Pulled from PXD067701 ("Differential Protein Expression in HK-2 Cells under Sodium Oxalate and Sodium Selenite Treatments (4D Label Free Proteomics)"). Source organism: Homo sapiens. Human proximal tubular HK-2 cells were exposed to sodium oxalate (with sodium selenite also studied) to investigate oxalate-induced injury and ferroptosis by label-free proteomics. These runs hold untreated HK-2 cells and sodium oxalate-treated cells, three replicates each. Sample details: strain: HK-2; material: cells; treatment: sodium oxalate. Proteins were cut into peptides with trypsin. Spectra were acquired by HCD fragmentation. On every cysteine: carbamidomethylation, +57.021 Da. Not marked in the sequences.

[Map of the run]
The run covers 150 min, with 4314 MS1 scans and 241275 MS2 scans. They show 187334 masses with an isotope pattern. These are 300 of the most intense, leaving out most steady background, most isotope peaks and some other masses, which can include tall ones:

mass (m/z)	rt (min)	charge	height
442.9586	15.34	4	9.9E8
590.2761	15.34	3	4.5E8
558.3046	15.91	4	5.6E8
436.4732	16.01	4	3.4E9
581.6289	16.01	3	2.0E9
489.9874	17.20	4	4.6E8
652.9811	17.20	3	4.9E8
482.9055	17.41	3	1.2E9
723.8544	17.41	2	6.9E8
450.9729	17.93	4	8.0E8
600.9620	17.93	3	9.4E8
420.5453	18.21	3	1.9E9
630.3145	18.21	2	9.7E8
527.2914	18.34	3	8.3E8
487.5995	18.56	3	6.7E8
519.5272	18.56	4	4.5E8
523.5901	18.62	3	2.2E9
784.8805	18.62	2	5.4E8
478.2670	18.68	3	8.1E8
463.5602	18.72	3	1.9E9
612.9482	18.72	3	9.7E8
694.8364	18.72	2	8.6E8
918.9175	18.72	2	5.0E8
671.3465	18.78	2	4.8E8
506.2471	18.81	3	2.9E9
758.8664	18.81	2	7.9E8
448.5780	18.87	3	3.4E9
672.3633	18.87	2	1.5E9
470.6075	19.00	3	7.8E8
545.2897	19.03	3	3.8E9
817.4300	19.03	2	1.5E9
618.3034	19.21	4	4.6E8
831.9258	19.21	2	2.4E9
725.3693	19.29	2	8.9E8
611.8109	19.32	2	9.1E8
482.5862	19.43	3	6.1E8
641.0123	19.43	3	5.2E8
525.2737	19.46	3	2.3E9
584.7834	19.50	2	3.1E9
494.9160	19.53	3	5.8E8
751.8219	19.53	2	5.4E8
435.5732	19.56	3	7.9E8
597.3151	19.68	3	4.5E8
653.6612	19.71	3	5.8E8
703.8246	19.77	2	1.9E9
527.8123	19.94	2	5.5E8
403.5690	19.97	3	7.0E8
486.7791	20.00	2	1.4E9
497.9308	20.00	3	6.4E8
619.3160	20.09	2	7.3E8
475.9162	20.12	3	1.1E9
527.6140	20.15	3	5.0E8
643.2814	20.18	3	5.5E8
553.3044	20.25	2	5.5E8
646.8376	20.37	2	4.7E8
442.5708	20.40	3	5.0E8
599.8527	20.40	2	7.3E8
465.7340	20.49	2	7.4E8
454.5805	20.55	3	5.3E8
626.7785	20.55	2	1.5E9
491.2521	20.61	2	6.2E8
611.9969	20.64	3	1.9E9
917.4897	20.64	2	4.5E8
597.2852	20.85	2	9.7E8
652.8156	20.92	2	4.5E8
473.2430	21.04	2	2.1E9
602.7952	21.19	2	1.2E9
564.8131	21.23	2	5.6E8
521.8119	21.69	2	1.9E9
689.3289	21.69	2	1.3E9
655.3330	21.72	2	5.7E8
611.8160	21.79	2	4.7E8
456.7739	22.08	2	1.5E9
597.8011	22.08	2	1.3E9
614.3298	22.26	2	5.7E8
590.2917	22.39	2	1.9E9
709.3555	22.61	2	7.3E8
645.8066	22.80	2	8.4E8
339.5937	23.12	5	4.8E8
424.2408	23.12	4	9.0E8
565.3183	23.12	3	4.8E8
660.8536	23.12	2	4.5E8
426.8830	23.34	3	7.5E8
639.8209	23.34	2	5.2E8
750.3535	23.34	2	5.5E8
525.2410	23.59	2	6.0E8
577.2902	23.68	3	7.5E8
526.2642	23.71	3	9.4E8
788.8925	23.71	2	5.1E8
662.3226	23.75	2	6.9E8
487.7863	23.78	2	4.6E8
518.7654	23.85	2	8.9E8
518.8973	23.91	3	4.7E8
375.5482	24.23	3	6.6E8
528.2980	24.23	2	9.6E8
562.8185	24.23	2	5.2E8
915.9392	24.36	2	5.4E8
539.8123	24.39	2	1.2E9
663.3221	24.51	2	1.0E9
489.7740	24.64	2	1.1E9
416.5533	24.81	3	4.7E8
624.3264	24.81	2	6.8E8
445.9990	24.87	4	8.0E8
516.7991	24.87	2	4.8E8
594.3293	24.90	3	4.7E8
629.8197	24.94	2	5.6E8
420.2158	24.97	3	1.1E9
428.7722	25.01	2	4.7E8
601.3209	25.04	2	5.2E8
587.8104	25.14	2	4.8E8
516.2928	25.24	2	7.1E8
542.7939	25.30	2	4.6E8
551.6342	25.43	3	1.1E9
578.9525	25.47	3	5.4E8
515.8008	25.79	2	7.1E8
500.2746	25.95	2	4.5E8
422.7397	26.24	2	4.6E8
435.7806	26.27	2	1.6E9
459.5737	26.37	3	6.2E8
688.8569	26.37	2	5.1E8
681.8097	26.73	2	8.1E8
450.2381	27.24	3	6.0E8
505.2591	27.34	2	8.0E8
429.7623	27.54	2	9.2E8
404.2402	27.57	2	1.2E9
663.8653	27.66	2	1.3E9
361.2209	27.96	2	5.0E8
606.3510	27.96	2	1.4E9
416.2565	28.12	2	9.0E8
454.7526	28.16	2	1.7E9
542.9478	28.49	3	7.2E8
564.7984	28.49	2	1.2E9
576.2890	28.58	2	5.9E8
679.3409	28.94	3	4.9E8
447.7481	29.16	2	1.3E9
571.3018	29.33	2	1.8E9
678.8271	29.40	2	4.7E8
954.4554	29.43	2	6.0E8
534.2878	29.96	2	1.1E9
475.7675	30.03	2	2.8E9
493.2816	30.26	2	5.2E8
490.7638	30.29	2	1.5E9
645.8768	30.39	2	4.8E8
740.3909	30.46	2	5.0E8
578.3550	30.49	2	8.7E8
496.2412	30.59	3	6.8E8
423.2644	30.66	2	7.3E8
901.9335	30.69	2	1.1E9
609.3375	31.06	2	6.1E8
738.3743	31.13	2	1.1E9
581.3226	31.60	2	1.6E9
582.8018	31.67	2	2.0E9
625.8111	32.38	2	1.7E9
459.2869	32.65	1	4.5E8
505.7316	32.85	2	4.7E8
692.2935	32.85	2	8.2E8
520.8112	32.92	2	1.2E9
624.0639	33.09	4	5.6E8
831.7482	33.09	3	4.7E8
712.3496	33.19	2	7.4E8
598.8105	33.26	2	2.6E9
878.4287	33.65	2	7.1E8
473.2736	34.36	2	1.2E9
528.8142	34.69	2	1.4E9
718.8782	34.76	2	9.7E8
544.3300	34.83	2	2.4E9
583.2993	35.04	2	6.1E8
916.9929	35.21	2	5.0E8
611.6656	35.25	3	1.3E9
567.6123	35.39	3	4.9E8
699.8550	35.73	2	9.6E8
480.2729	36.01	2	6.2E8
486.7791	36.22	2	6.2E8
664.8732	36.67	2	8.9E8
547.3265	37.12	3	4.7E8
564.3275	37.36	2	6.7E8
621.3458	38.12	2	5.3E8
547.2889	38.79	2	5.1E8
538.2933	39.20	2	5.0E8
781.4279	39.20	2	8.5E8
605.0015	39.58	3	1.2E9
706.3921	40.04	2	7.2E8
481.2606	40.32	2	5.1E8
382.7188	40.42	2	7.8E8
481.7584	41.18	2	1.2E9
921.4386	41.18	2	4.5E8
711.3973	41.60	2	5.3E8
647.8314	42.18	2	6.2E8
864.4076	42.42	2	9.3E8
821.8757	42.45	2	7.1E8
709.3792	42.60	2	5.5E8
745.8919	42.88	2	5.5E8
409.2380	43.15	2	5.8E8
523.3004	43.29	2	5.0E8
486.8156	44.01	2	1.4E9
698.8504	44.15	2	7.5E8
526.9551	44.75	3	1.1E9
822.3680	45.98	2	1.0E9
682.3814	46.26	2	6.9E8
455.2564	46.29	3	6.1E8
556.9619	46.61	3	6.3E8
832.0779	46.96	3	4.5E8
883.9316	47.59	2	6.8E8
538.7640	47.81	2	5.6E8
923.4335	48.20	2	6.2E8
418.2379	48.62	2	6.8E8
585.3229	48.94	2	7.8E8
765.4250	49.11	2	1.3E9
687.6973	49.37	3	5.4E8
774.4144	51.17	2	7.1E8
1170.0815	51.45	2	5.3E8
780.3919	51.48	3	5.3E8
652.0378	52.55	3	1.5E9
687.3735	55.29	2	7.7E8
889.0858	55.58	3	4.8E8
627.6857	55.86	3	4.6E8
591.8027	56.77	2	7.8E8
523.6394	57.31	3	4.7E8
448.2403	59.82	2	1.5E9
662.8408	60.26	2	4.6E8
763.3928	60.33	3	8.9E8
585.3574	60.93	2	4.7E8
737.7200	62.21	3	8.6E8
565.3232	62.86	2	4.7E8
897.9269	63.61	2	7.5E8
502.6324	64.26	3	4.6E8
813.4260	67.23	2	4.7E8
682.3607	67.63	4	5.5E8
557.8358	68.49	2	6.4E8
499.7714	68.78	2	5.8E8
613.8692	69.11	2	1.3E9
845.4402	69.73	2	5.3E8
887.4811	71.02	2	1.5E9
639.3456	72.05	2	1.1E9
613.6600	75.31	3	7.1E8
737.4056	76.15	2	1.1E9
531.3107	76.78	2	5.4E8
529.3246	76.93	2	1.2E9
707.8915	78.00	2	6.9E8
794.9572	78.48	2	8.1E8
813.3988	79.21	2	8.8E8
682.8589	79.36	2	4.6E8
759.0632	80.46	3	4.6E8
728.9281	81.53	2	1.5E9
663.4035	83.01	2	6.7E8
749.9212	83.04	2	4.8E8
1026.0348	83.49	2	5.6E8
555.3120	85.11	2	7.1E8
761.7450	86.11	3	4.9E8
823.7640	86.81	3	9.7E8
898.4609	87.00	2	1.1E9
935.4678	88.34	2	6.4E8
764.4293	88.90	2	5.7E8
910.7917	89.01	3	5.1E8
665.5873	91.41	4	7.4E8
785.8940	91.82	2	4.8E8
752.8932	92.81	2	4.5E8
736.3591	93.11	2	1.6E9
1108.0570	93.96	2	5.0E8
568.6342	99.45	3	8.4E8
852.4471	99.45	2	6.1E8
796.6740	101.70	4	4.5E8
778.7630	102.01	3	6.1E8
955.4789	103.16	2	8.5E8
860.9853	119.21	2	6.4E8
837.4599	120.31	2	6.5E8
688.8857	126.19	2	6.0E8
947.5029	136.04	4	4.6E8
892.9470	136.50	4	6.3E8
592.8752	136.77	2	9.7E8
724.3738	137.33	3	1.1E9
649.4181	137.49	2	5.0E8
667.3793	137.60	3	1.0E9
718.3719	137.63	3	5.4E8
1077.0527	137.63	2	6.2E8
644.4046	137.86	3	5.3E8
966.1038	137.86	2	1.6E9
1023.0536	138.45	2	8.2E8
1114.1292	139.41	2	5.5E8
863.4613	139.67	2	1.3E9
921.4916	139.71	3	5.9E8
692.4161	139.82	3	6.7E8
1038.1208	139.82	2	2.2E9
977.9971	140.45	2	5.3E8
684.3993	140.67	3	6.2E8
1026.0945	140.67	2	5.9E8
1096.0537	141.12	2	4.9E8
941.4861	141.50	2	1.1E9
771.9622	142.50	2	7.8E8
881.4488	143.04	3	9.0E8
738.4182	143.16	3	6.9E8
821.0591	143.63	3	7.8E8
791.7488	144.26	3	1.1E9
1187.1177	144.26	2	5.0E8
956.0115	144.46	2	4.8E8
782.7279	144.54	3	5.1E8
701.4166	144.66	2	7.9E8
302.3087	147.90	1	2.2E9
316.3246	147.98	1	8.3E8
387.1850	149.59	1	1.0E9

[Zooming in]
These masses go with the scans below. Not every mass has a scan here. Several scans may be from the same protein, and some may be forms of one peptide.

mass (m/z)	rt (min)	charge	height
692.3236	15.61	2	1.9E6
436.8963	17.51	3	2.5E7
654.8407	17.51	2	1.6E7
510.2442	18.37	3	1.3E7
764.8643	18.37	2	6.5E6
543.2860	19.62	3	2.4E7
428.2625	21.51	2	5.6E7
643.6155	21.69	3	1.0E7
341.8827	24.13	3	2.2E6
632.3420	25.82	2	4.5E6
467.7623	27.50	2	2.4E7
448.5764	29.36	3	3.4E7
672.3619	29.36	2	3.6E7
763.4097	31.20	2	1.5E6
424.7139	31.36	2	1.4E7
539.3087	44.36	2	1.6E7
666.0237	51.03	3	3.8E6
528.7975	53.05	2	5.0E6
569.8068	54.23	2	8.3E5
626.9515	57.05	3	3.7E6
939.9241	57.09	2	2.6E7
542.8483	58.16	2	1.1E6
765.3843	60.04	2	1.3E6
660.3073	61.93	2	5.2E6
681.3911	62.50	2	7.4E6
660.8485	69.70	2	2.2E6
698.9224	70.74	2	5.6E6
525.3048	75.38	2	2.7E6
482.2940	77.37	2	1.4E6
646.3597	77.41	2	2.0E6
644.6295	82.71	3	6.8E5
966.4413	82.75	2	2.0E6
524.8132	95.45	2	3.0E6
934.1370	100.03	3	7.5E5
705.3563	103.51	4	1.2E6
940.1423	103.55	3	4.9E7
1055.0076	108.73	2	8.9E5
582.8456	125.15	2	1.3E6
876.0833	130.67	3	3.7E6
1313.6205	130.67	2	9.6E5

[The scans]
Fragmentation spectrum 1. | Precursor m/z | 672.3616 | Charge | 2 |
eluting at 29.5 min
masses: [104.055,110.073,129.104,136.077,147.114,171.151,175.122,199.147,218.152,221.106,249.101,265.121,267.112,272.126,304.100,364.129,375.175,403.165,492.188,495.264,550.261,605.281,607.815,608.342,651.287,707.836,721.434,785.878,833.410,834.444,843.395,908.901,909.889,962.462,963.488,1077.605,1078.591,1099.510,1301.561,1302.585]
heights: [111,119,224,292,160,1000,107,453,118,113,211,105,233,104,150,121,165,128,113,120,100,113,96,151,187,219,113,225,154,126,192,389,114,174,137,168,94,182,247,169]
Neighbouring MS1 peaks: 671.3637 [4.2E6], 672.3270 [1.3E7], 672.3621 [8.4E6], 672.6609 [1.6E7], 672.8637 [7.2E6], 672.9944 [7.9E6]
Sequences that fit:
1. EHDQLLLNYAK, probability 99%
Source protein: Lamin-B1 (LMNB1, P20700)
What each peak is: 147.114 [y(1)+] | 218.152 [y(2)+] | 495.264 [y(4)+] | 608.342 [y(5)+] | 721.434 [y(6)+] | 1077.605 [y(9)+] | 267.112 [b(2)+] | 963.488 [b(8)+] | 129.104 [y(1)-H2O+] | 249.101 [b(2)-H2O+] | 364.129 [b(3)-H2O+] | 492.188 [b(4)-H2O+] | 605.281 [b(5)-H2O+] | 110.073 [imm H] | 136.077 [imm Y]

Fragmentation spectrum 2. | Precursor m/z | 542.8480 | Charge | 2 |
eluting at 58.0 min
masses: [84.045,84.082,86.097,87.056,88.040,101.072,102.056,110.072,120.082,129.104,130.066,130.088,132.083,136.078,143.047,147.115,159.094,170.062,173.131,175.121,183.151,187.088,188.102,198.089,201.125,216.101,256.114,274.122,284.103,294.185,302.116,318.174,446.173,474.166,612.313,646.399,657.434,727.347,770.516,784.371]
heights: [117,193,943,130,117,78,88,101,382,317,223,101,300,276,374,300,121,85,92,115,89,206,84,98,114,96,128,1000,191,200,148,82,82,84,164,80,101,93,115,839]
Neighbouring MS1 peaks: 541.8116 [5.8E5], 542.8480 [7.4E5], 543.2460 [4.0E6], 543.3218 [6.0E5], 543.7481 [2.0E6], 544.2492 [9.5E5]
Sequences that fit:
1. NTVIILIGNK, probability 75%
2. anything else, probability 25%
Source protein: Ras-related protein Rab-14 (RAB14, P61106), if the peptide is right
What each peak is: 147.115 [y(1)+] | 318.174 [y(3)+] | 657.434 [y(6)+] | 770.516 [y(7)+] | 216.101 [b(2)+] | 129.104 [y(1)-H2O+] | 130.088 [y(1)-NH3+] | 198.089 [b(2)-H2O+] | 87.056 [a(1)+] | 188.102 [a(2)+] | 84.082 [imm K-NH3] | 86.097 [imm L/I]

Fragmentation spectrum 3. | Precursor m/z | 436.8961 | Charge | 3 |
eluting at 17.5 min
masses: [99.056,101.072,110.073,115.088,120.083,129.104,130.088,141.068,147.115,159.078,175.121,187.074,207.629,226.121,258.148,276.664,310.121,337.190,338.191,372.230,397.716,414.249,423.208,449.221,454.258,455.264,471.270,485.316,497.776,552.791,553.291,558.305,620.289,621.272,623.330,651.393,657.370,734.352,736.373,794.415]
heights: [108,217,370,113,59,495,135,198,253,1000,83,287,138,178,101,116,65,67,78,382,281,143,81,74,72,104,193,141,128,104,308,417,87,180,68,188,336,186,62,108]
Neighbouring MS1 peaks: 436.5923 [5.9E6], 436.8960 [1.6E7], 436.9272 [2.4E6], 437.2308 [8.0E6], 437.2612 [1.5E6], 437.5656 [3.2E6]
Sequences that fit:
1. DAQSLHGDIPQK, probability 99%
Source protein: Nucleolar RNA helicase 2 (DDX21, Q9NR30)
What each peak is: 147.115 [y(1)+] | 372.230 [y(3)+] | 485.316 [y(4)+] | 657.370 [y(6)+] | 397.716 [y(7)++] | 454.258 [y(8)++] | 497.776 [y(9)++] | 187.074 [b(2)+] | 129.104 [y(1)-H2O+] | 130.088 [y(1)-NH3+] | 258.148 [y(2)-NH3+] | 553.291 [y(10)-NH3++] | 159.078 [a(2)+] | 226.121 [internal PQ] | 310.121 [internal HGD] | 101.072 [imm Q] | 110.073 [imm H]

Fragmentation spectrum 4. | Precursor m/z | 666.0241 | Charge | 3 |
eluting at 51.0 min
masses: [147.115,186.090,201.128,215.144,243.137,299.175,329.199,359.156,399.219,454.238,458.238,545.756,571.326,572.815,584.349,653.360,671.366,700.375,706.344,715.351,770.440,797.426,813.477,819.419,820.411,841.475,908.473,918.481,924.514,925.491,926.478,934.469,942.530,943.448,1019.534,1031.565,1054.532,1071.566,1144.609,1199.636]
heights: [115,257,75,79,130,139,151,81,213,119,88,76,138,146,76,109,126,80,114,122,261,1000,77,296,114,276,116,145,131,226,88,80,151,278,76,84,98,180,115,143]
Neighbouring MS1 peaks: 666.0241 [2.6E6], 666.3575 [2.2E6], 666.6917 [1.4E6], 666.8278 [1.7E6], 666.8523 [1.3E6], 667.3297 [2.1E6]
Sequences that fit:
1. RWQLSVATEQPELEGPR, probability 99%
Source protein: Nucleolar RNA helicase 2 (DDX21, Q9NR30)
What each peak is: 329.199 [y(3)+] | 458.238 [y(4)+] | 571.326 [y(5)+] | 700.375 [y(6)+] | 797.426 [y(7)+] | 399.219 [y(7)++] | 925.491 [y(8)+] | 1054.532 [y(9)+] | 584.349 [b(4)+] | 671.366 [b(5)+] | 770.440 [b(6)+] | 841.475 [b(7)+] | 942.530 [b(8)+] | 1071.566 [b(9)+] | 1199.636 [b(10)+] | 908.473 [y(8)-NH3+] | 454.238 [y(8)-H2O++] | 653.360 [b(5)-H2O+] | 924.514 [b(8)-H2O+] | 243.137 [internal EL]

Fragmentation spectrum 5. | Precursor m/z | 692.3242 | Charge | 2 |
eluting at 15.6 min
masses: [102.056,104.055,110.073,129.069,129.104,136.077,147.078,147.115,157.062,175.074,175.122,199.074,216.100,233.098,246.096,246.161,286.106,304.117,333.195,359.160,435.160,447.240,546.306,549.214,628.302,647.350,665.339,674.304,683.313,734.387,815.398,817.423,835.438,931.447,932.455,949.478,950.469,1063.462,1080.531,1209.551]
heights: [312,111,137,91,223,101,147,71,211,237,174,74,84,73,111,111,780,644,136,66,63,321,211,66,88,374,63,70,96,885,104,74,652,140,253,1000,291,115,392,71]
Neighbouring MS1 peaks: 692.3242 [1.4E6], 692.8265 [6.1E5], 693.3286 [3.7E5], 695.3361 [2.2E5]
Sequences that fit:
1. SSEMNTSTVNSAR, probability 99%
Source protein: Lamin-B1 (LMNB1, P20700)
What each peak is: 175.122 [y(1)+] | 246.161 [y(2)+] | 333.195 [y(3)+] | 447.240 [y(4)+] | 546.306 [y(5)+] | 647.350 [y(6)+] | 734.387 [y(7)+] | 835.438 [y(8)+] | 949.478 [y(9)+] | 1080.531 [y(10)+] | 1209.551 [y(11)+] | 175.074 [b(2)+] | 304.117 [b(3)+] | 435.160 [b(4)+] | 549.214 [b(5)+] | 817.423 [y(8)-H2O+] | 931.447 [y(9)-H2O+] | 932.455 [y(9)-NH3+] | 157.062 [b(2)-H2O+] | 286.106 [b(3)-H2O+] | 147.078 [a(2)+] | 683.313 [precursor-H2O++] | 216.100 [internal NT] | 246.096 [internal MN] | 102.056 [imm E] | 104.055 [imm M]

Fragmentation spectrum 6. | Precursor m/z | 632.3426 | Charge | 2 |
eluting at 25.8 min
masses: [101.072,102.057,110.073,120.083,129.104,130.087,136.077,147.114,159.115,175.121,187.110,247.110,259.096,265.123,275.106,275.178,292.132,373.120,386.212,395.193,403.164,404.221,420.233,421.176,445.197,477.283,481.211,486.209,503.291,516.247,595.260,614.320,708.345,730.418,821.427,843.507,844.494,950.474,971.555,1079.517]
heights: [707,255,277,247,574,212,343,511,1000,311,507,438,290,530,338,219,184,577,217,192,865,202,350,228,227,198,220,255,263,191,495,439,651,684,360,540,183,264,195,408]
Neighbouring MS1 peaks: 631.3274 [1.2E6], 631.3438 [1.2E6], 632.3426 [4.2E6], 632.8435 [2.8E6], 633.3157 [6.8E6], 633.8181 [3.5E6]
Sequences that fit:
1. EYQLVQVEQK, probability 99%
Source protein: Nucleolar RNA helicase 2 (DDX21, Q9NR30)
What each peak is: 147.114 [y(1)+] | 275.178 [y(2)+] | 404.221 [y(3)+] | 503.291 [y(4)+] | 730.418 [y(6)+] | 843.507 [y(7)+] | 971.555 [y(8)+] | 421.176 [b(3)+] | 129.104 [y(1)-H2O+] | 130.087 [y(1)-NH3+] | 386.212 [y(3)-H2O+] | 614.320 [y(5)-NH3+] | 477.283 [y(8)-H2O++] | 275.106 [b(2)-H2O+] | 403.164 [b(3)-H2O+] | 516.247 [b(4)-H2O+] | 102.057 [a(1)+] | 265.123 [a(2)+] | 101.072 [imm Q] | 136.077 [imm Y]

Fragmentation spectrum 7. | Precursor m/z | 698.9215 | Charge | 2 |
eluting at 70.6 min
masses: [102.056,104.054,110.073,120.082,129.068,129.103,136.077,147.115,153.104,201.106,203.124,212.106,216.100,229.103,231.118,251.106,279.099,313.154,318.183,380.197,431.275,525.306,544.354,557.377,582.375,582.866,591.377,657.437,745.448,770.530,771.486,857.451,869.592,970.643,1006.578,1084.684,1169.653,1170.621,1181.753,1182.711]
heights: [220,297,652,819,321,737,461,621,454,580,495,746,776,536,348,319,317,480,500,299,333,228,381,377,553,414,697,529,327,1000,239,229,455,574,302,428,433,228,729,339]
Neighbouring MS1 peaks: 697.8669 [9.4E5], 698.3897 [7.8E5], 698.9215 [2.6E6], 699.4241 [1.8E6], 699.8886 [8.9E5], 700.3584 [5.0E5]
Sequences that fit:
1. TNPNTVIILIGNK, probability 99%
Source protein: Ras-related protein Rab-14 (RAB14, P61106)
What each peak is: 147.115 [y(1)+] | 318.183 [y(3)+] | 544.354 [y(5)+] | 657.437 [y(6)+] | 770.530 [y(7)+] | 869.592 [y(8)+] | 970.643 [y(9)+] | 1084.684 [y(10)+] | 1181.753 [y(11)+] | 591.377 [y(11)++] | 216.100 [b(2)+] | 313.154 [b(3)+] | 129.103 [y(1)-H2O+] | 582.375 [y(11)-H2O++] | 582.866 [y(11)-NH3++] | 525.306 [internal PNTVI]

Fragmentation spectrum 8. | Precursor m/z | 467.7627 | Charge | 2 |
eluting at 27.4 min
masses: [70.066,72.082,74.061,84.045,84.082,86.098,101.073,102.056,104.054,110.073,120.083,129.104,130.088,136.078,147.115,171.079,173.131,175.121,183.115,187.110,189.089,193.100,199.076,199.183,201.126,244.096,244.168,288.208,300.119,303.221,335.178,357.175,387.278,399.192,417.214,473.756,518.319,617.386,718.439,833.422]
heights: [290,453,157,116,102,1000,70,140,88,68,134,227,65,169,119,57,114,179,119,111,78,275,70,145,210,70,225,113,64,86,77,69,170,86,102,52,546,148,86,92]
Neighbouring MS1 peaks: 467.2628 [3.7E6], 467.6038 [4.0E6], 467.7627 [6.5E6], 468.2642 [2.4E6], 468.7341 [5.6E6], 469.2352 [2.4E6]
Sequences that fit:
1. ESTVMVLR, probability 99%
Source protein: Poly(U)-binding-splicing factor PUF60 (PUF60, Q9UHX1)
What each peak is: 175.121 [y(1)+] | 288.208 [y(2)+] | 387.278 [y(3)+] | 518.319 [y(4)+] | 617.386 [y(5)+] | 718.439 [y(6)+] | 199.076 [b(2)-H2O+] | 300.119 [b(3)-H2O+] | 399.192 [b(4)-H2O+] | 102.056 [a(1)+] | 189.089 [a(2)+] | 173.131 [internal TV-CO] | 183.115 [internal TV-H2O] | 201.126 [internal TV] | 72.082 [imm V] | 74.061 [imm T] | 84.045 [imm E-H2O] | 86.098 [imm L/I] | 104.054 [imm M]

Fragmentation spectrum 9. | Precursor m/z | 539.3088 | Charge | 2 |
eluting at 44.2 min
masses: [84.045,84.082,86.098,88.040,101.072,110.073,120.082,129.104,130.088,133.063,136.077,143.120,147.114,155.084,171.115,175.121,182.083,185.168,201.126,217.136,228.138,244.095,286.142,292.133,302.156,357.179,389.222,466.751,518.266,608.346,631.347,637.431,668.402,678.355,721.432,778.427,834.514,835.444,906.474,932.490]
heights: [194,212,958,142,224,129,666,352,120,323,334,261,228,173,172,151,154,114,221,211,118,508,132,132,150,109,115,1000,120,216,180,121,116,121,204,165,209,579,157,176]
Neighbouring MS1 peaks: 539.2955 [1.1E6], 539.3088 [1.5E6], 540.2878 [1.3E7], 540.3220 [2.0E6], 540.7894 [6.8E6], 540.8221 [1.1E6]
Against scan 1, the neutral mass is about 266.11 Da lighter. Shared peaks include that scan's y(1)+, y(5)+ and y(6)+.
Sequences that fit:
1. DQLLLNYAK, probability 98%
Source protein: Lamin-B1 (LMNB1, P20700)
What each peak is: 147.114 [y(1)+] | 608.346 [y(5)+] | 721.432 [y(6)+] | 834.514 [y(7)+] | 244.095 [b(2)+] | 357.179 [b(3)+] | 129.104 [y(1)-H2O+] | 130.088 [y(1)-NH3+] | 201.126 [y(2)-NH3+] | 88.040 [a(1)+] | 84.045 [imm Q-NH3] | 84.082 [imm K-NH3] | 86.098 [imm L/I] | 101.072 [imm Q] | 136.077 [imm Y]

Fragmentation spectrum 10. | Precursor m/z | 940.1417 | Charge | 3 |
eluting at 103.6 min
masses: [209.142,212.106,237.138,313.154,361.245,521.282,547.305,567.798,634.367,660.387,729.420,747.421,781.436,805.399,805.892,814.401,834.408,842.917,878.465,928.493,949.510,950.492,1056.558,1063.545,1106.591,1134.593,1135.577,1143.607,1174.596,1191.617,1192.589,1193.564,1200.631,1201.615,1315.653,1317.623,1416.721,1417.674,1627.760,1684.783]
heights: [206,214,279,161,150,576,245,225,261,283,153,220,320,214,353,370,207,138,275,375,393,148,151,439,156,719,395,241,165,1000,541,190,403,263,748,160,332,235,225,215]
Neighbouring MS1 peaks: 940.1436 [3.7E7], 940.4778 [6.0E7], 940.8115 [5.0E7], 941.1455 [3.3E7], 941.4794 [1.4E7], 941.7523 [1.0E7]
Sequences that fit:
1. HVGPGVLSMANAGPNTN(+0.98)GSQFFICTIK, probability 99%
Source protein: Peptidyl-prolyl cis-trans isomerase F, mitochondrial (PPIF, P30405)
What each peak is: 361.245 [y(3)+] | 521.282 [y(4)+] | 634.367 [y(5)+] | 781.436 [y(6)+] | 928.493 [y(7)+] | 1056.558 [y(8)+] | 1143.607 [y(9)+] | 1200.631 [y(10)+] | 1315.653 [y(11)+] | 1416.721 [y(12)+] | 1627.760 [y(14)+] | 814.401 [y(14)++] | 1684.783 [y(15)+] | 842.917 [y(15)++] | 237.138 [b(2)+] | 547.305 [b(6)+] | 660.387 [b(7)+] | 747.421 [b(8)+] | 878.465 [b(9)+] | 949.510 [b(10)+] | 1063.545 [b(11)+] | 1134.593 [b(12)+] | 567.798 [b(12)++] | 1191.617 [b(13)+] | 805.399 [y(14)-H2O++] | 805.892 [y(14)-NH3++] | 834.408 [y(15)-NH3++] | 729.420 [b(8)-H2O+] | 1174.596 [b(13)-NH3+] | 209.142 [a(2)+] | 1106.591 [a(12)+] | 212.106 [internal PN] | 313.154 [internal PNT]

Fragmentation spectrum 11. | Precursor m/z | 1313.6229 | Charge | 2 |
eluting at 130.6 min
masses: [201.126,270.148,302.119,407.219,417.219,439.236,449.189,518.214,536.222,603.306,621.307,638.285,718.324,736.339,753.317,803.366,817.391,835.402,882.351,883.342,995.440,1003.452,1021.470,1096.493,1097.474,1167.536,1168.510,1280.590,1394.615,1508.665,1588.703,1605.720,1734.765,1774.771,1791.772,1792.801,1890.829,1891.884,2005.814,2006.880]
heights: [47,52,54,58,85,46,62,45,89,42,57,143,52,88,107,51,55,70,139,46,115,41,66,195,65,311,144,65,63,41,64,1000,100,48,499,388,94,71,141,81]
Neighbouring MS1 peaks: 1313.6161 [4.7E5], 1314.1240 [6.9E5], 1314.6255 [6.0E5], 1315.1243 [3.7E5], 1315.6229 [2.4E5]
Sequences that fit:
1. SLSFWDVGEPNNIATLEDCATMR, probability 99%
Source protein: C-type lectin domain family 4 member E (CLEC4E, Q9ULY5)
What each peak is: 638.285 [y(5)+] | 753.317 [y(6)+] | 882.351 [y(7)+] | 995.440 [y(8)+] | 1096.493 [y(9)+] | 1167.536 [y(10)+] | 1280.590 [y(11)+] | 1394.615 [y(12)+] | 1508.665 [y(13)+] | 1605.720 [y(14)+] | 803.366 [y(14)++] | 1734.765 [y(15)+] | 1791.772 [y(16)+] | 1003.452 [y(18)++] | 201.126 [b(2)+] | 621.307 [b(5)+] | 736.339 [b(6)+] | 835.402 [b(7)+] | 1021.470 [b(9)+] | 1588.703 [y(14)-NH3+] | 1774.771 [y(16)-NH3+] | 270.148 [b(3)-H2O+] | 417.219 [b(4)-H2O+] | 603.306 [b(5)-H2O+] | 718.324 [b(6)-H2O+] | 817.391 [b(7)-H2O+] | 439.236 [internal PNNI]

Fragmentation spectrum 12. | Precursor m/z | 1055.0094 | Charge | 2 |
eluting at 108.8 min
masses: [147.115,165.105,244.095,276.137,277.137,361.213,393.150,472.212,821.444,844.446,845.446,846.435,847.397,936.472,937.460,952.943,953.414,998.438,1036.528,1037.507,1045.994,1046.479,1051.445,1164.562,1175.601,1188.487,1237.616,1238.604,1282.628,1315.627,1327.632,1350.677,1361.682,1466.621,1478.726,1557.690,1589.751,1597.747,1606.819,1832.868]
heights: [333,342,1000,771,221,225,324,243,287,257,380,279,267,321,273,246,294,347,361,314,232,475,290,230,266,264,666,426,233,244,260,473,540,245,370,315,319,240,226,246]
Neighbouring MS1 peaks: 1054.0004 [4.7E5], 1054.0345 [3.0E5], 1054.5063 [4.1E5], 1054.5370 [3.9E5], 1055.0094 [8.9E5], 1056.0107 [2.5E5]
Sequences that fit:
1. DQMQQQLN(+0.98)DYEQLLDVK, probability 70%
2. DQMQQQLNDYEQ(+0.98)LLDVK, probability 20%
These differ only in where the modification sits.
Source protein: Lamin-B1 (LMNB1, P20700)
What each peak is for the first candidate: 147.115 [y(1)+] | 361.213 [y(3)+] | 1237.616 [y(10)+] | 1350.677 [y(11)+] | 1606.819 [y(13)+] | 244.095 [b(2)+] | 1045.994 [precursor-H2O++] | 1046.479 [precursor-NH3++] | 472.212 [internal QLN(+0.98)D]

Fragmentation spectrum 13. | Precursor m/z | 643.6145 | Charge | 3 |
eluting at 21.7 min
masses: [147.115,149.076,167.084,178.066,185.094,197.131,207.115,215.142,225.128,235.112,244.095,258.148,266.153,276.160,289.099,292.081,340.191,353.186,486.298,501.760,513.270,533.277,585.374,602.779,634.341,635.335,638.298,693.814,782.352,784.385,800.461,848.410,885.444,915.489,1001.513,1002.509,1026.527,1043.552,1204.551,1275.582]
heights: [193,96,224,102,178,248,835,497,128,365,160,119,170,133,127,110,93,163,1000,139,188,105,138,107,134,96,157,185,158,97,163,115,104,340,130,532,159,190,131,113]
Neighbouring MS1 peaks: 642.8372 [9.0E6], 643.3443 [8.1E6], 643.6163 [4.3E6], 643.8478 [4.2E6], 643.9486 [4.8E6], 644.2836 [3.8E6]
Sequences that fit:
1. SFMCQAGDFTNHNGTGGK, probability 90%
Source protein: Peptidyl-prolyl cis-trans isomerase F, mitochondrial (PPIF, P30405)
What each peak is: 147.115 [y(1)+] | 533.277 [y(6)+] | 784.385 [y(8)+] | 1204.551 [y(12)+] | 602.779 [y(12)++] | 1275.582 [y(13)+] | 638.298 [y(13)++] | 782.352 [y(15)++] | 235.112 [b(2)+] | 693.814 [y(14)-NH3++] | 207.115 [a(2)+] | 244.095 [internal AGD]

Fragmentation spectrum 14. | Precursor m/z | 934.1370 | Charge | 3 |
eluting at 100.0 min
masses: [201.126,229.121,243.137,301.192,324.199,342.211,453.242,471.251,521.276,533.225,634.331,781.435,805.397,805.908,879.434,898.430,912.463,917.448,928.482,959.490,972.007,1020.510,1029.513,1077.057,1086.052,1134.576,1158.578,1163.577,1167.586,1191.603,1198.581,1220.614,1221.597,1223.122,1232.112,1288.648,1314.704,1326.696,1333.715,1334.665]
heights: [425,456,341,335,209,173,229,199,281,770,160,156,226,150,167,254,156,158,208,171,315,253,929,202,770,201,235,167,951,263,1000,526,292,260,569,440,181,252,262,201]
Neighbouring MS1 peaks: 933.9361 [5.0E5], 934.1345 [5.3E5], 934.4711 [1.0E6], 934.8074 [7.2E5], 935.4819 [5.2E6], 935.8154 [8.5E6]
Sequences that fit:
1. HVGPGVLSMANAGPN(-17.03)TNGSQFFICTIK, probability 10%
2. HVGPGVLSMANAGPNTN(-17.03)GSQFFICTIK, probability 10%
3. HVGPGVLSMANAGPNTNGSQ(-17.03)FFICTIK, probability 10%
4. anything else, probability 70%
These differ only in where the modification sits.
Source protein: Peptidyl-prolyl cis-trans isomerase F, mitochondrial (PPIF, P30405), if the peptide is right
What each peak is for the first candidate: 521.276 [y(4)+] | 781.435 [y(6)+] | 928.482 [y(7)+] | 805.397 [y(14)++] | 1134.576 [b(12)+] | 1191.603 [b(13)+] | 1288.648 [b(14)+] | 917.448 [y(17)-H2O++]

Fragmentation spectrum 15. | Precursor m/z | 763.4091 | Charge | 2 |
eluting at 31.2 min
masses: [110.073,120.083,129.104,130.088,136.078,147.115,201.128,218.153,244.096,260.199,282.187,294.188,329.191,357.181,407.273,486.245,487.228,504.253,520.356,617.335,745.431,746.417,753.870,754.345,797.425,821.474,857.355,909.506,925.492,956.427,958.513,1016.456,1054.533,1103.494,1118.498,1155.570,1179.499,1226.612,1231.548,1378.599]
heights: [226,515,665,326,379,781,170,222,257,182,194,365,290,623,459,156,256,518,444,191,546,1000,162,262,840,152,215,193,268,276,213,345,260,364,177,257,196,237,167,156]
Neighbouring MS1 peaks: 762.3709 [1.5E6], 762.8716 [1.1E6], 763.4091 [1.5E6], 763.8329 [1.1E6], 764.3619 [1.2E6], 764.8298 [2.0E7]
Relative to scan 4, the neutral mass is about 470.25 Da lighter. Recurring here: that scan's y(3)+, y(7)+, y(8)+ and y(9)+.
Sequences that fit:
1. LSVATEQPELEGPR, probability 90%
Source protein: Nucleolar RNA helicase 2 (DDX21, Q9NR30)
What each peak is: 329.191 [y(3)+] | 797.425 [y(7)+] | 925.492 [y(8)+] | 1054.533 [y(9)+] | 1155.570 [y(10)+] | 1226.612 [y(11)+] | 201.128 [b(2)+] | 282.187 [b(3)-H2O+]

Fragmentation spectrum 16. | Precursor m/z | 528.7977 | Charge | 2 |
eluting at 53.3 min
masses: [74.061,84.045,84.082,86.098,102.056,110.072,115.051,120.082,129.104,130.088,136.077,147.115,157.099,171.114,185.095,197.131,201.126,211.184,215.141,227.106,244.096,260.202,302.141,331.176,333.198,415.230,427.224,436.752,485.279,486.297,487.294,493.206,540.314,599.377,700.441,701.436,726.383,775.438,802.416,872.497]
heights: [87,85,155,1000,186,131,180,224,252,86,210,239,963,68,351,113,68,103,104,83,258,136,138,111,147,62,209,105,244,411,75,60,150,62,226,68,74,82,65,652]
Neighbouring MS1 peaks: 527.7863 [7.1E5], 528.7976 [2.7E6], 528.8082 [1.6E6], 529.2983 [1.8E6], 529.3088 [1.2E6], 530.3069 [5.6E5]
Sequences that fit:
1. SPPTDLIWK, probability 99%
Source protein: Lamin-B1 (LMNB1, P20700)
What each peak is: 147.115 [y(1)+] | 333.198 [y(2)+] | 775.438 [y(6)+] | 872.497 [y(7)+] | 436.752 [y(7)++] | 485.279 [y(8)++] | 185.095 [b(2)+] | 129.104 [y(1)-H2O+] | 130.088 [y(1)-NH3+] | 157.099 [a(2)+] | 427.224 [internal PTDL] | 74.061 [imm T] | 84.082 [imm K-NH3] | 86.098 [imm L/I]

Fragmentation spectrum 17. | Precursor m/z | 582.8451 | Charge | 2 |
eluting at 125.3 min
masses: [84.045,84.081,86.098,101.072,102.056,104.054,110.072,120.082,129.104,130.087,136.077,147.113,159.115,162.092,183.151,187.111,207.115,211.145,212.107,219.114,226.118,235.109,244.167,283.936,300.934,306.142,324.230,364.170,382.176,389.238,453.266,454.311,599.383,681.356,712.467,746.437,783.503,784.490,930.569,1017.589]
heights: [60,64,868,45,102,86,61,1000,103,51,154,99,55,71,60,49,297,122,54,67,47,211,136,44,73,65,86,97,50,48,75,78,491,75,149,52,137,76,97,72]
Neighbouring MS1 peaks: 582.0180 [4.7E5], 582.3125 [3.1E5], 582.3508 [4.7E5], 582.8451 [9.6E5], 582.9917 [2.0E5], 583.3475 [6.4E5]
Sequences that fit:
1. FSFAIPLIEK, probability 99%
Source protein: Nucleolar RNA helicase 2 (DDX21, Q9NR30)
What each peak is: 147.113 [y(1)+] | 389.238 [y(3)+] | 599.383 [y(5)+] | 712.467 [y(6)+] | 783.503 [y(7)+] | 930.569 [y(8)+] | 1017.589 [y(9)+] | 235.109 [b(2)+] | 382.176 [b(3)+] | 129.104 [y(1)-H2O+] | 130.087 [y(1)-NH3+] | 364.170 [b(3)-H2O+] | 207.115 [a(2)+] | 183.151 [internal IP-CO] | 211.145 [internal IP] | 219.114 [internal FA] | 324.230 [internal IPL] | 84.045 [imm E-H2O] | 84.081 [imm K-NH3] | 86.098 [imm L/I] | 102.056 [imm E] | 120.082 [imm F]

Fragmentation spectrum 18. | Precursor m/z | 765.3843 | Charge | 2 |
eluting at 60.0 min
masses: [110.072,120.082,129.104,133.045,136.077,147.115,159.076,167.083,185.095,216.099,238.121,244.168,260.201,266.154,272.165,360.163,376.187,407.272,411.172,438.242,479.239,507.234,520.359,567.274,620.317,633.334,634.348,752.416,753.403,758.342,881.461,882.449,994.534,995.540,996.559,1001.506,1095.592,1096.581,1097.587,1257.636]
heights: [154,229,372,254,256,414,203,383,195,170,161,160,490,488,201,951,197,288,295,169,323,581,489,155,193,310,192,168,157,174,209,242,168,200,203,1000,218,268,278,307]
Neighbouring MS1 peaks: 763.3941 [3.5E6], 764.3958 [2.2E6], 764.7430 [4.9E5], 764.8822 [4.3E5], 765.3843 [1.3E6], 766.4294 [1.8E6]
Sequences that fit:
1. NTNGSQFFICTIK, probability 35%
2. anything else, probability 65%
Source protein: Peptidyl-prolyl cis-trans isomerase F, mitochondrial (PPIF, P30405), if the peptide is right
What each peak is: 147.115 [y(1)+] | 260.201 [y(2)+] | 634.348 [y(5)+] | 216.099 [b(2)+] | 129.104 [y(1)-H2O+] | 120.082 [imm F]

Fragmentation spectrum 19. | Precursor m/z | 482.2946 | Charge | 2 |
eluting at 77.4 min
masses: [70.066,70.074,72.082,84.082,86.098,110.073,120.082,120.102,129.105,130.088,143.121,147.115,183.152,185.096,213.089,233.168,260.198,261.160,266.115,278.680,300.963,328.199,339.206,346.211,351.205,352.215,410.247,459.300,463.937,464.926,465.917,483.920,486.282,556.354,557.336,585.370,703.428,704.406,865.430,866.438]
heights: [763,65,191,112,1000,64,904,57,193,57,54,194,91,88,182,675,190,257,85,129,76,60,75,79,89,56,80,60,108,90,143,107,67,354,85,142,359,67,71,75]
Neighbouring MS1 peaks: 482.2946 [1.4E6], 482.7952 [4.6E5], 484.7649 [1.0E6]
Sequences that fit:
1. FLFPIQAK, probability 99%
Source protein: Nucleolar RNA helicase 2 (DDX21, Q9NR30)
What each peak is: 147.115 [y(1)+] | 346.211 [y(3)+] | 459.300 [y(4)+] | 556.354 [y(5)+] | 278.680 [y(5)++] | 703.428 [y(6)+] | 352.215 [y(6)++] | 261.160 [b(2)+] | 129.105 [y(1)-H2O+] | 130.088 [y(1)-NH3+] | 233.168 [a(2)+] | 339.206 [internal PIQ] | 410.247 [internal PIQA] | 70.066 [imm P] | 84.082 [imm K-NH3] | 86.098 [imm L/I] | 120.082 [imm F]

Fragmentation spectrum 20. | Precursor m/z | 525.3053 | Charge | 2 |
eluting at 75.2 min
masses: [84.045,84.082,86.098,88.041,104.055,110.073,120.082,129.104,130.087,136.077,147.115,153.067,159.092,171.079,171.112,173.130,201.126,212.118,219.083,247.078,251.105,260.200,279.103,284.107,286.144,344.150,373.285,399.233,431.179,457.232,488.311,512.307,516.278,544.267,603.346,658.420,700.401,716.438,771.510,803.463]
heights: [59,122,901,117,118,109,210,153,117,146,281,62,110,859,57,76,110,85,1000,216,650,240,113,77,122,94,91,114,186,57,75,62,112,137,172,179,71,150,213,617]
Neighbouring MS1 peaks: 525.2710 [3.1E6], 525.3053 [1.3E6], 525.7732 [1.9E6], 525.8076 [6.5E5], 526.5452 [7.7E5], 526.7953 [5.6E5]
Sequences that fit:
1. DYIDGILIK, probability 99%
Source protein: WD repeat-containing protein 75 (WDR75, Q8IWA0)
What each peak is: 147.115 [y(1)+] | 260.200 [y(2)+] | 373.285 [y(3)+] | 658.420 [y(6)+] | 771.510 [y(7)+] | 279.103 [b(2)+] | 129.104 [y(1)-H2O+] | 130.087 [y(1)-NH3+] | 88.041 [a(1)+] | 251.105 [a(2)+] | 286.144 [internal IDG] | 84.082 [imm K-NH3] | 86.098 [imm L/I] | 136.077 [imm Y]

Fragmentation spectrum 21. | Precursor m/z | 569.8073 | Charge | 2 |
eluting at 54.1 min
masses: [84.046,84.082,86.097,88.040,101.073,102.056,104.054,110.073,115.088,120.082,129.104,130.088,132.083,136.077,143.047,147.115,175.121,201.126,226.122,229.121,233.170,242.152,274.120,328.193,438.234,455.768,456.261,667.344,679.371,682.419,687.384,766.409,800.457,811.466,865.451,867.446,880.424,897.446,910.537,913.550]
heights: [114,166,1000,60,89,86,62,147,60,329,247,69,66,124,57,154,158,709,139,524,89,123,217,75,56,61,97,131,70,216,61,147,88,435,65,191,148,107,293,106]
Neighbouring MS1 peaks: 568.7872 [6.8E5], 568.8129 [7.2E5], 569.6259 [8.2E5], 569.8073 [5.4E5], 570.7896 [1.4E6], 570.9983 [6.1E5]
Sequences that fit:
1. GALMVYDITR, probability 70%
2. anything else, probability 30%
Source protein: Ras-related protein Rab-14 (RAB14, P61106), if the peptide is right
What each peak is: 175.121 [y(1)+] | 667.344 [y(5)+] | 766.409 [y(6)+] | 897.446 [y(7)+] | 242.152 [b(3)+] | 880.424 [y(7)-NH3+] | 101.073 [a(2)+] | 86.097 [imm L/I] | 88.040 [imm D] | 104.054 [imm M] | 136.077 [imm Y]

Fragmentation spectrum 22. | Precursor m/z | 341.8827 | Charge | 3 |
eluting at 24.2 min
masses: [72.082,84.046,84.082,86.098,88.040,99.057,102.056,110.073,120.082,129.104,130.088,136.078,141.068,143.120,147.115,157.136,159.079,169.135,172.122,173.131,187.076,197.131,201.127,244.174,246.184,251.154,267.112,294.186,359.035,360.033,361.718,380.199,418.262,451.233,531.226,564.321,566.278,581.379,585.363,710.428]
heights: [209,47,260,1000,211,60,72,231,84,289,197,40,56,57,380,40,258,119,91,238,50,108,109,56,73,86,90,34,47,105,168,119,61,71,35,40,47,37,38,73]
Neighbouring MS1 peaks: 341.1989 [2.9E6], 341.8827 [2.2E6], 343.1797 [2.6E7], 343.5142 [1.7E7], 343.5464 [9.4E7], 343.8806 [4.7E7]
Sequences that fit:
1. ITVEHLAIK, probability 50%
2. anything else, probability 50%
Source protein: Nucleolar RNA helicase 2 (DDX21, Q9NR30), if the peptide is right
What each peak is: 147.115 [y(1)+] | 581.379 [y(5)+] | 710.428 [y(6)+] | 129.104 [y(1)-H2O+] | 130.088 [y(1)-NH3+] | 197.131 [b(2)-H2O+] | 451.233 [internal EHLA] | 72.082 [imm V] | 84.046 [imm E-H2O] | 84.082 [imm K-NH3] | 86.098 [imm L/I] | 102.056 [imm E] | 110.073 [imm H]

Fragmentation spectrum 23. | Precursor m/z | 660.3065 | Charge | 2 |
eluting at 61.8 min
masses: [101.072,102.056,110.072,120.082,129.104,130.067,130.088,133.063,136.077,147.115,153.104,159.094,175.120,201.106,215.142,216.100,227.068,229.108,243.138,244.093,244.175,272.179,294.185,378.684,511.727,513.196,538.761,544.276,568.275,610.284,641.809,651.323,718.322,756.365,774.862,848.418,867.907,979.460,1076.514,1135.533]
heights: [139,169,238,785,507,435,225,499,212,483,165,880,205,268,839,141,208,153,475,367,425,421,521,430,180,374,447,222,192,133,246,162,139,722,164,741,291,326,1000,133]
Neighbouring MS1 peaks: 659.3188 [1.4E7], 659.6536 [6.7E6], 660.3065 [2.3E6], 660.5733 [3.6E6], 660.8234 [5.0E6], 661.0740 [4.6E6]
Sequences that fit:
1. DQPMGGWEMIR, probability 85%
2. anything else, probability 15%
Source protein: Lamin-B1 (LMNB1, P20700)
What each peak is: 175.120 [y(1)+] | 848.418 [y(7)+] | 979.460 [y(8)+] | 1076.514 [y(9)+] | 538.761 [y(9)++] | 244.093 [b(2)+] | 227.068 [b(2)-NH3+] | 216.100 [a(2)+] | 101.072 [imm Q] | 102.056 [imm E] | 159.094 [imm W]

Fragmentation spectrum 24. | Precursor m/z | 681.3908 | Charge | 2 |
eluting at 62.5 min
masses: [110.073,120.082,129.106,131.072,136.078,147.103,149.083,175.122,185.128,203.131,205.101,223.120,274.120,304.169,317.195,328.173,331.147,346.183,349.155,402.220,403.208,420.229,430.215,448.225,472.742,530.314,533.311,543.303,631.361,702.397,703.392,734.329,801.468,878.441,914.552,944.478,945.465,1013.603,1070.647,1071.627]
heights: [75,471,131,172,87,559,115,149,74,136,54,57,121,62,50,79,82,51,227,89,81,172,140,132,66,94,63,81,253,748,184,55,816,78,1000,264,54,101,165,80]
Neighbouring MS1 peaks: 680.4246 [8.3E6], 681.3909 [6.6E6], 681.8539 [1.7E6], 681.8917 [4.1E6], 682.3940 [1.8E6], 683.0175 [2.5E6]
Sequences that fit:
1. GSFGVLVATNVAAR, probability 99%
Source protein: Nucleolar RNA helicase 2 (DDX21, Q9NR30)
What each peak is: 175.122 [y(1)+] | 317.195 [y(3)+] | 530.314 [y(5)+] | 631.361 [y(6)+] | 702.397 [y(7)+] | 801.468 [y(8)+] | 914.552 [y(9)+] | 1070.647 [y(11)+] | 349.155 [b(4)+] | 448.225 [b(5)+] | 274.120 [b(3)-H2O+] | 331.147 [b(4)-H2O+] | 430.215 [b(5)-H2O+] | 543.303 [b(6)-H2O+] | 420.229 [a(5)+] | 205.101 [internal FG] | 304.169 [internal FGV] | 120.082 [imm F]

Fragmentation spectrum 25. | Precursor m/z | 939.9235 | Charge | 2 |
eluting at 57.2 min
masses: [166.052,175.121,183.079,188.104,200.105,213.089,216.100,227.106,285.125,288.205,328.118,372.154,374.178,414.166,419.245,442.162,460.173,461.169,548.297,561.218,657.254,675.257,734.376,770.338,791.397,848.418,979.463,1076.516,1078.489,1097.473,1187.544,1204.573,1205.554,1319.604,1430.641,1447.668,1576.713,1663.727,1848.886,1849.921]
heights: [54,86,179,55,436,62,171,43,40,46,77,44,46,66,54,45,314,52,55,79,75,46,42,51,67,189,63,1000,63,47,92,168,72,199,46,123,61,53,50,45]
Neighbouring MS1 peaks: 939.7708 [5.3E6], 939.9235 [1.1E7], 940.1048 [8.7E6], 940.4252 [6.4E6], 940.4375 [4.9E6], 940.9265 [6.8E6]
Relative to scan 23, the neutral mass is about 559.23 Da heavier. Recurring here: scan 23's y(1)+, y(7)+, y(8)+ and y(9)+.
Sequences that fit:
1. NTSEQDQPMGGWEMIR, probability 99%
Source protein: Lamin-B1 (LMNB1, P20700)
What each peak is: 175.121 [y(1)+] | 288.205 [y(2)+] | 419.245 [y(3)+] | 548.297 [y(4)+] | 734.376 [y(5)+] | 791.397 [y(6)+] | 848.418 [y(7)+] | 979.463 [y(8)+] | 1076.516 [y(9)+] | 1204.573 [y(10)+] | 1319.604 [y(11)+] | 1447.668 [y(12)+] | 1576.713 [y(13)+] | 1663.727 [y(14)+] | 216.100 [b(2)+] | 675.257 [b(6)+] | 1187.544 [y(10)-NH3+] | 1430.641 [y(12)-NH3+] | 285.125 [b(3)-H2O+] | 414.166 [b(4)-H2O+] | 657.254 [b(6)-H2O+] | 188.104 [a(2)+] | 372.154 [internal QDQ] | 374.178 [internal EMI] | 460.173 [internal SEQD]

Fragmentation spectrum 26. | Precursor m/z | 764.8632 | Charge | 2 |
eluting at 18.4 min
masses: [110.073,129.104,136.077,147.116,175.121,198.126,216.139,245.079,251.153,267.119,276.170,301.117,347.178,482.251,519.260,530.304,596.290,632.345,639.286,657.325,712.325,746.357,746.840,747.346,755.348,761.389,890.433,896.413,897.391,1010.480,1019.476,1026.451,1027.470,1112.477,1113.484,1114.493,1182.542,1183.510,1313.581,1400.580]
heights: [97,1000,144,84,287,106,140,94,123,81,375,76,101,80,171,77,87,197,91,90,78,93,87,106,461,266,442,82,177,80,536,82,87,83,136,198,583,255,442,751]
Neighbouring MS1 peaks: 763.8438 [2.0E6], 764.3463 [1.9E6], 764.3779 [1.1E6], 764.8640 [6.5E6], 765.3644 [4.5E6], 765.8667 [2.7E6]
Sequences that fit:
1. KSMYEEEINETR, probability 99%
Source protein: Lamin-B1 (LMNB1, P20700)
What each peak is: 175.121 [y(1)+] | 276.170 [y(2)+] | 519.260 [y(4)+] | 632.345 [y(5)+] | 761.389 [y(6)+] | 890.433 [y(7)+] | 1019.476 [y(8)+] | 1182.542 [y(9)+] | 1313.581 [y(10)+] | 216.139 [b(2)+] | 347.178 [b(3)+] | 639.286 [b(5)+] | 198.126 [b(2)-H2O+] | 136.077 [imm Y]

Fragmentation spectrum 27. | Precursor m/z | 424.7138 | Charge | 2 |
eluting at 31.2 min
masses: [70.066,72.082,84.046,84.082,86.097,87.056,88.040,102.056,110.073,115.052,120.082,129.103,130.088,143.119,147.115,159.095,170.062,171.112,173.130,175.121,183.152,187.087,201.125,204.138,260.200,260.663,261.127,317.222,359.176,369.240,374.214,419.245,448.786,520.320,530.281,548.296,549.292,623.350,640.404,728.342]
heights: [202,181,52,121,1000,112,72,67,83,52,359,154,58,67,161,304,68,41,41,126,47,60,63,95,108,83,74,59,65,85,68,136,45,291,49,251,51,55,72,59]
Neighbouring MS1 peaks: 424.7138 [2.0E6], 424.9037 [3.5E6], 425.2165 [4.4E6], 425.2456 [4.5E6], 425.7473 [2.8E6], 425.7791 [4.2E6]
Against scan 25, this peptide measures about 1030.42 Da lighter. Shared peaks include scan 25's y(1)+, y(3)+ and y(4)+.
Sequences that fit:
1. GGWEMIR, probability 95%
Source protein: Lamin-B1 (LMNB1, P20700)
What each peak is: 175.121 [y(1)+] | 419.245 [y(3)+] | 548.296 [y(4)+] | 115.052 [b(2)+] | 530.281 [y(4)-H2O+] | 359.176 [y(5)-NH3++] | 87.056 [a(2)+] | 84.046 [imm E-H2O] | 86.097 [imm L/I] | 102.056 [imm E] | 159.095 [imm W]

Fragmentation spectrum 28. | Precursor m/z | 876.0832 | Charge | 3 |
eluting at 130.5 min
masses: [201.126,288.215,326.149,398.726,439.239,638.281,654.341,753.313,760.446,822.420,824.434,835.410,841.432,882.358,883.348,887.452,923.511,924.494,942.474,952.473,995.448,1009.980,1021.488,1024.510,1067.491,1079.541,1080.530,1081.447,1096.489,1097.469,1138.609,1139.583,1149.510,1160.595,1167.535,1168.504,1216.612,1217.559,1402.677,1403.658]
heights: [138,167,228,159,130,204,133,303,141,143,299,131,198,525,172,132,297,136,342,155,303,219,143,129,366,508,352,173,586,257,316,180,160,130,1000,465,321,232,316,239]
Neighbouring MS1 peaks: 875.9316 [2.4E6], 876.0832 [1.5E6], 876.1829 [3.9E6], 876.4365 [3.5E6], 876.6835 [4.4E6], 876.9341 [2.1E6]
The same neutral mass as scan 11, in a different charge state and at about the same time. Shared peaks include scan 11's b(7)+, b(9)+, y(5)+, y(6)+, y(7)+, y(8)+, y(9)+ and y(10)+.
Sequences that fit:
1. SLSFWDVGEPNNIATLEDCATMR, probability 90%
Source protein: C-type lectin domain family 4 member E (CLEC4E, Q9ULY5)
What each peak is: 638.281 [y(5)+] | 753.313 [y(6)+] | 882.358 [y(7)+] | 995.448 [y(8)+] | 1096.489 [y(9)+] | 1167.535 [y(10)+] | 201.126 [b(2)+] | 835.410 [b(7)+] | 1021.488 [b(9)+] | 1149.510 [y(10)-H2O+] | 326.149 [internal PNN] | 439.239 [internal PNNI]

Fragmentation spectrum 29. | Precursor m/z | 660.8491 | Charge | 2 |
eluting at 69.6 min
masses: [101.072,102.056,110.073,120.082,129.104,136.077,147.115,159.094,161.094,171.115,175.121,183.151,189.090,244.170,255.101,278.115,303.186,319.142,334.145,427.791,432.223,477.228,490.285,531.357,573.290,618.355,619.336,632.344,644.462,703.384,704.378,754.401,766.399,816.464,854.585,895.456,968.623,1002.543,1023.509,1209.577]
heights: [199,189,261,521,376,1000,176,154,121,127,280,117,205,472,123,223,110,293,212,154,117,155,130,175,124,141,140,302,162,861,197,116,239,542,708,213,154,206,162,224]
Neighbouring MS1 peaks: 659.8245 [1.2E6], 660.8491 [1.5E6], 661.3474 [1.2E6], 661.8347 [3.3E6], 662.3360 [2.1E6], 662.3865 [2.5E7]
Sequences that fit:
1. FGNWLATVEQR, probability 99%
Source protein: WD repeat-containing protein 75 (WDR75, Q8IWA0)
What each peak is: 175.121 [y(1)+] | 432.223 [y(3)+] | 632.344 [y(5)+] | 703.384 [y(6)+] | 816.464 [y(7)+] | 1002.543 [y(8)+] | 319.142 [b(3)+] | 101.072 [imm Q] | 102.056 [imm E] | 120.082 [imm F] | 159.094 [imm W]

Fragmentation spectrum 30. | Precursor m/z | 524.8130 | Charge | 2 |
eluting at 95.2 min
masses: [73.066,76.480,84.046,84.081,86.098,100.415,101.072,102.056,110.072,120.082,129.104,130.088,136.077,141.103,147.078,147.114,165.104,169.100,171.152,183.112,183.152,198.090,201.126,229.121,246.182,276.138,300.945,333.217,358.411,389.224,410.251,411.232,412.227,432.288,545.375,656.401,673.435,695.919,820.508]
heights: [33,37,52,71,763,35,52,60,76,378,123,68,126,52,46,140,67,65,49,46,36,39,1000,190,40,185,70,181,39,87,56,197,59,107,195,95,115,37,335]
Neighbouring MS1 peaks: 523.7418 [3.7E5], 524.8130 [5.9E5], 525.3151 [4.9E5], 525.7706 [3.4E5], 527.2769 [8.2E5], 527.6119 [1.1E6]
Sequences that fit:
1. DIFQLVSVK, probability 99%
Source protein: WD repeat-containing protein 75 (WDR75, Q8IWA0)
What each peak is: 147.114 [y(1)+] | 246.182 [y(2)+] | 333.217 [y(3)+] | 432.288 [y(4)+] | 545.375 [y(5)+] | 673.435 [y(6)+] | 820.508 [y(7)+] | 229.121 [b(2)+] | 129.104 [y(1)-H2O+] | 130.088 [y(1)-NH3+] | 656.401 [y(6)-NH3+] | 201.126 [a(2)+] | 276.138 [internal FQ] | 389.224 [internal IFQ] | 84.046 [imm Q-NH3] | 84.081 [imm K-NH3] | 86.098 [imm L/I] | 101.072 [imm Q] | 120.082 [imm F]

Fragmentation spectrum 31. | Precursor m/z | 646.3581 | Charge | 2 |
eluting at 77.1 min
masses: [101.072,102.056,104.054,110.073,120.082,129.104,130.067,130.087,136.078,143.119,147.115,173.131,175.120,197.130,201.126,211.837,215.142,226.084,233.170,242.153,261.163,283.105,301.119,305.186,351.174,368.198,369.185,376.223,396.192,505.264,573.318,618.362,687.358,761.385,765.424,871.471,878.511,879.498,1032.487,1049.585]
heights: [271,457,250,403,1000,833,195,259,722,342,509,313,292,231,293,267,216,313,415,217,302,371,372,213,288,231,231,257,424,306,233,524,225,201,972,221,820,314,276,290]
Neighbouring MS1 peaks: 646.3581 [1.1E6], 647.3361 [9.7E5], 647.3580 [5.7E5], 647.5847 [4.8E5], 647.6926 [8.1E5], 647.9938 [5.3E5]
Sequences that fit:
1. ENGLLFLEASAK, probability 99%
Source protein: Ras-related protein Rab-14 (RAB14, P61106)
What each peak is: 147.115 [y(1)+] | 305.186 [y(3)+] | 376.223 [y(4)+] | 505.264 [y(5)+] | 765.424 [y(7)+] | 878.511 [y(8)+] | 301.119 [b(3)+] | 129.104 [y(1)-H2O+] | 130.087 [y(1)-NH3+] | 201.126 [y(2)-NH3+] | 573.318 [y(11)-NH3++] | 226.084 [b(2)-H2O+] | 283.105 [b(3)-H2O+] | 396.192 [b(4)-H2O+] | 102.056 [a(1)+] | 233.170 [internal LF-CO] | 261.163 [internal LF] | 120.082 [imm F]

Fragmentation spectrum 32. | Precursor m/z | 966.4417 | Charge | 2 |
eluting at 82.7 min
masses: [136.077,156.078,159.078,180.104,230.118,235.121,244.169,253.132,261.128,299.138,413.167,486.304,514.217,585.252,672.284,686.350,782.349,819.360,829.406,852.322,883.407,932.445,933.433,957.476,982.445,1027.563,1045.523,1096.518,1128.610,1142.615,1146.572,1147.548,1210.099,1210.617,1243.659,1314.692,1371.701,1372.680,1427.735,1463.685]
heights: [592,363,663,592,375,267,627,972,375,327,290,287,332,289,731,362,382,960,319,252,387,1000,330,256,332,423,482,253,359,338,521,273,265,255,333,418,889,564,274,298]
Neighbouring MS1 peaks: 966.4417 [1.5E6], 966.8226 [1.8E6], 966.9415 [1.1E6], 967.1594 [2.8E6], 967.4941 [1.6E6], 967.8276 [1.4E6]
Sequences that fit:
1. DSEDNPQTLLFSATCPH, probability 99%
Source protein: Nucleolar RNA helicase 2 (DDX21, Q9NR30)
What each peak is: 156.078 [y(1)+] | 253.132 [y(2)+] | 413.167 [y(3)+] | 514.217 [y(4)+] | 585.252 [y(5)+] | 672.284 [y(6)+] | 819.360 [y(7)+] | 932.445 [y(8)+] | 1045.523 [y(9)+] | 1146.572 [y(10)+] | 1371.701 [y(12)+] | 686.350 [y(12)++] | 235.121 [y(2)-H2O+]

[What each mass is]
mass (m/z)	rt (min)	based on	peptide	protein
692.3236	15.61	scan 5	SSEMNTSTVNSAR	LMNB1
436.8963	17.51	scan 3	DAQSLHGDIPQK	DDX21
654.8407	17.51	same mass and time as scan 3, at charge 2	DAQSLHGDIPQK	DDX21
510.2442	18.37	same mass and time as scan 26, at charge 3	KSMYEEEINETR	LMNB1
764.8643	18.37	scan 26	KSMYEEEINETR	LMNB1
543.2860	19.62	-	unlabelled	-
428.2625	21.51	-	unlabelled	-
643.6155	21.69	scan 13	SFMCQAGDFTNHNGTGGK	PPIF
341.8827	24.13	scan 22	ITVEHLAIK (only a guess)	DDX21, if the peptide is right
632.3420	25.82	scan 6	EYQLVQVEQK	DDX21
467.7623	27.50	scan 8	ESTVMVLR	PUF60
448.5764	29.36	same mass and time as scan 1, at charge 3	EHDQLLLNYAK	LMNB1
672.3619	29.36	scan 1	EHDQLLLNYAK	LMNB1
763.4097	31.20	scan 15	LSVATEQPELEGPR	DDX21
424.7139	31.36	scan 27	GGWEMIR	LMNB1
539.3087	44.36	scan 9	DQLLLNYAK	LMNB1
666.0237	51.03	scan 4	RWQLSVATEQPELEGPR	DDX21
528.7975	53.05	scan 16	SPPTDLIWK	LMNB1
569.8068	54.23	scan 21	GALMVYDITR (uncertain)	RAB14, if the peptide is right
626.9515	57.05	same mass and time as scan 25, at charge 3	NTSEQDQPMGGWEMIR	LMNB1
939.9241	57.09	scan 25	NTSEQDQPMGGWEMIR	LMNB1
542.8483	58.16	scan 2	NTVIILIGNK (uncertain)	RAB14, if the peptide is right
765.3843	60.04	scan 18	NTNGSQFFICTIK (only a guess)	PPIF, if the peptide is right
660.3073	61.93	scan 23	DQPMGGWEMIR	LMNB1
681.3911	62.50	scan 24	GSFGVLVATNVAAR	DDX21
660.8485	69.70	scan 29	FGNWLATVEQR	WDR75
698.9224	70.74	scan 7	TNPNTVIILIGNK	RAB14
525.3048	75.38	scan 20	DYIDGILIK	WDR75
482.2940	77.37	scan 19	FLFPIQAK	DDX21
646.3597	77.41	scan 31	ENGLLFLEASAK	RAB14
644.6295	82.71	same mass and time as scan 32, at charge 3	DSEDNPQTLLFSATCPH	DDX21
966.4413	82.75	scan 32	DSEDNPQTLLFSATCPH	DDX21
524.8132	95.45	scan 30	DIFQLVSVK	WDR75
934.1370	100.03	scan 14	HVGPGVLSMANAGPN(-17.03)TNGSQFFICTIK (only a guess)	PPIF, if the peptide is right
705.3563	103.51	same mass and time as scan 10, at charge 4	HVGPGVLSMANAGPNTN(+0.98)GSQFFICTIK	PPIF
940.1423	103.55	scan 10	HVGPGVLSMANAGPNTN(+0.98)GSQFFICTIK	PPIF
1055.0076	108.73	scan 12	DQMQQQLN(+0.98)DYEQLLDVK (site uncertain)	LMNB1
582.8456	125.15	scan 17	FSFAIPLIEK	DDX21
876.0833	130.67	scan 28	SLSFWDVGEPNNIATLEDCATMR	CLEC4E
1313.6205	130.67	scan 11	SLSFWDVGEPNNIATLEDCATMR	CLEC4E

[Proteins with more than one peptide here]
- Scans 1, 5, 9, 12, 16, 23, 25, 26 and 27: 9 peptides of Lamin-B1 (LMNB1, P20700). These scans cover residues 113-123, 209-220, 278-290, 351-367, 458-473 and 508-516 of its 586 residues.
- Scans 3, 4, 6, 15, 17, 19, 24 and 32: 8 peptides of Nucleolar RNA helicase 2 (DDX21, Q9NR30). These scans cover residues 208-215, 238-247, 364-380, 463-474, 486-499, 546-555 and 702-718 of its 783 residues. Scan 22 may belong here too.
- Scans 7 and 31: 2 peptides of Ras-related protein Rab-14 (RAB14, P61106). These scans cover residues 113-125 and 145-156 of its 215 residues. Scans 2 and 21 may belong here too.
- Scans 10 and 13: 2 peptides of Peptidyl-prolyl cis-trans isomerase F, mitochondrial (PPIF, P30405). These scans cover residues 101-118 and 134-160 of its 207 residues. Scans 14 and 18 may belong here too.
- Scans 20, 29 and 30: 3 peptides of WD repeat-containing protein 75 (WDR75, Q8IWA0). These scans cover residues 86-94, 125-133 and 398-408 of its 830 residues.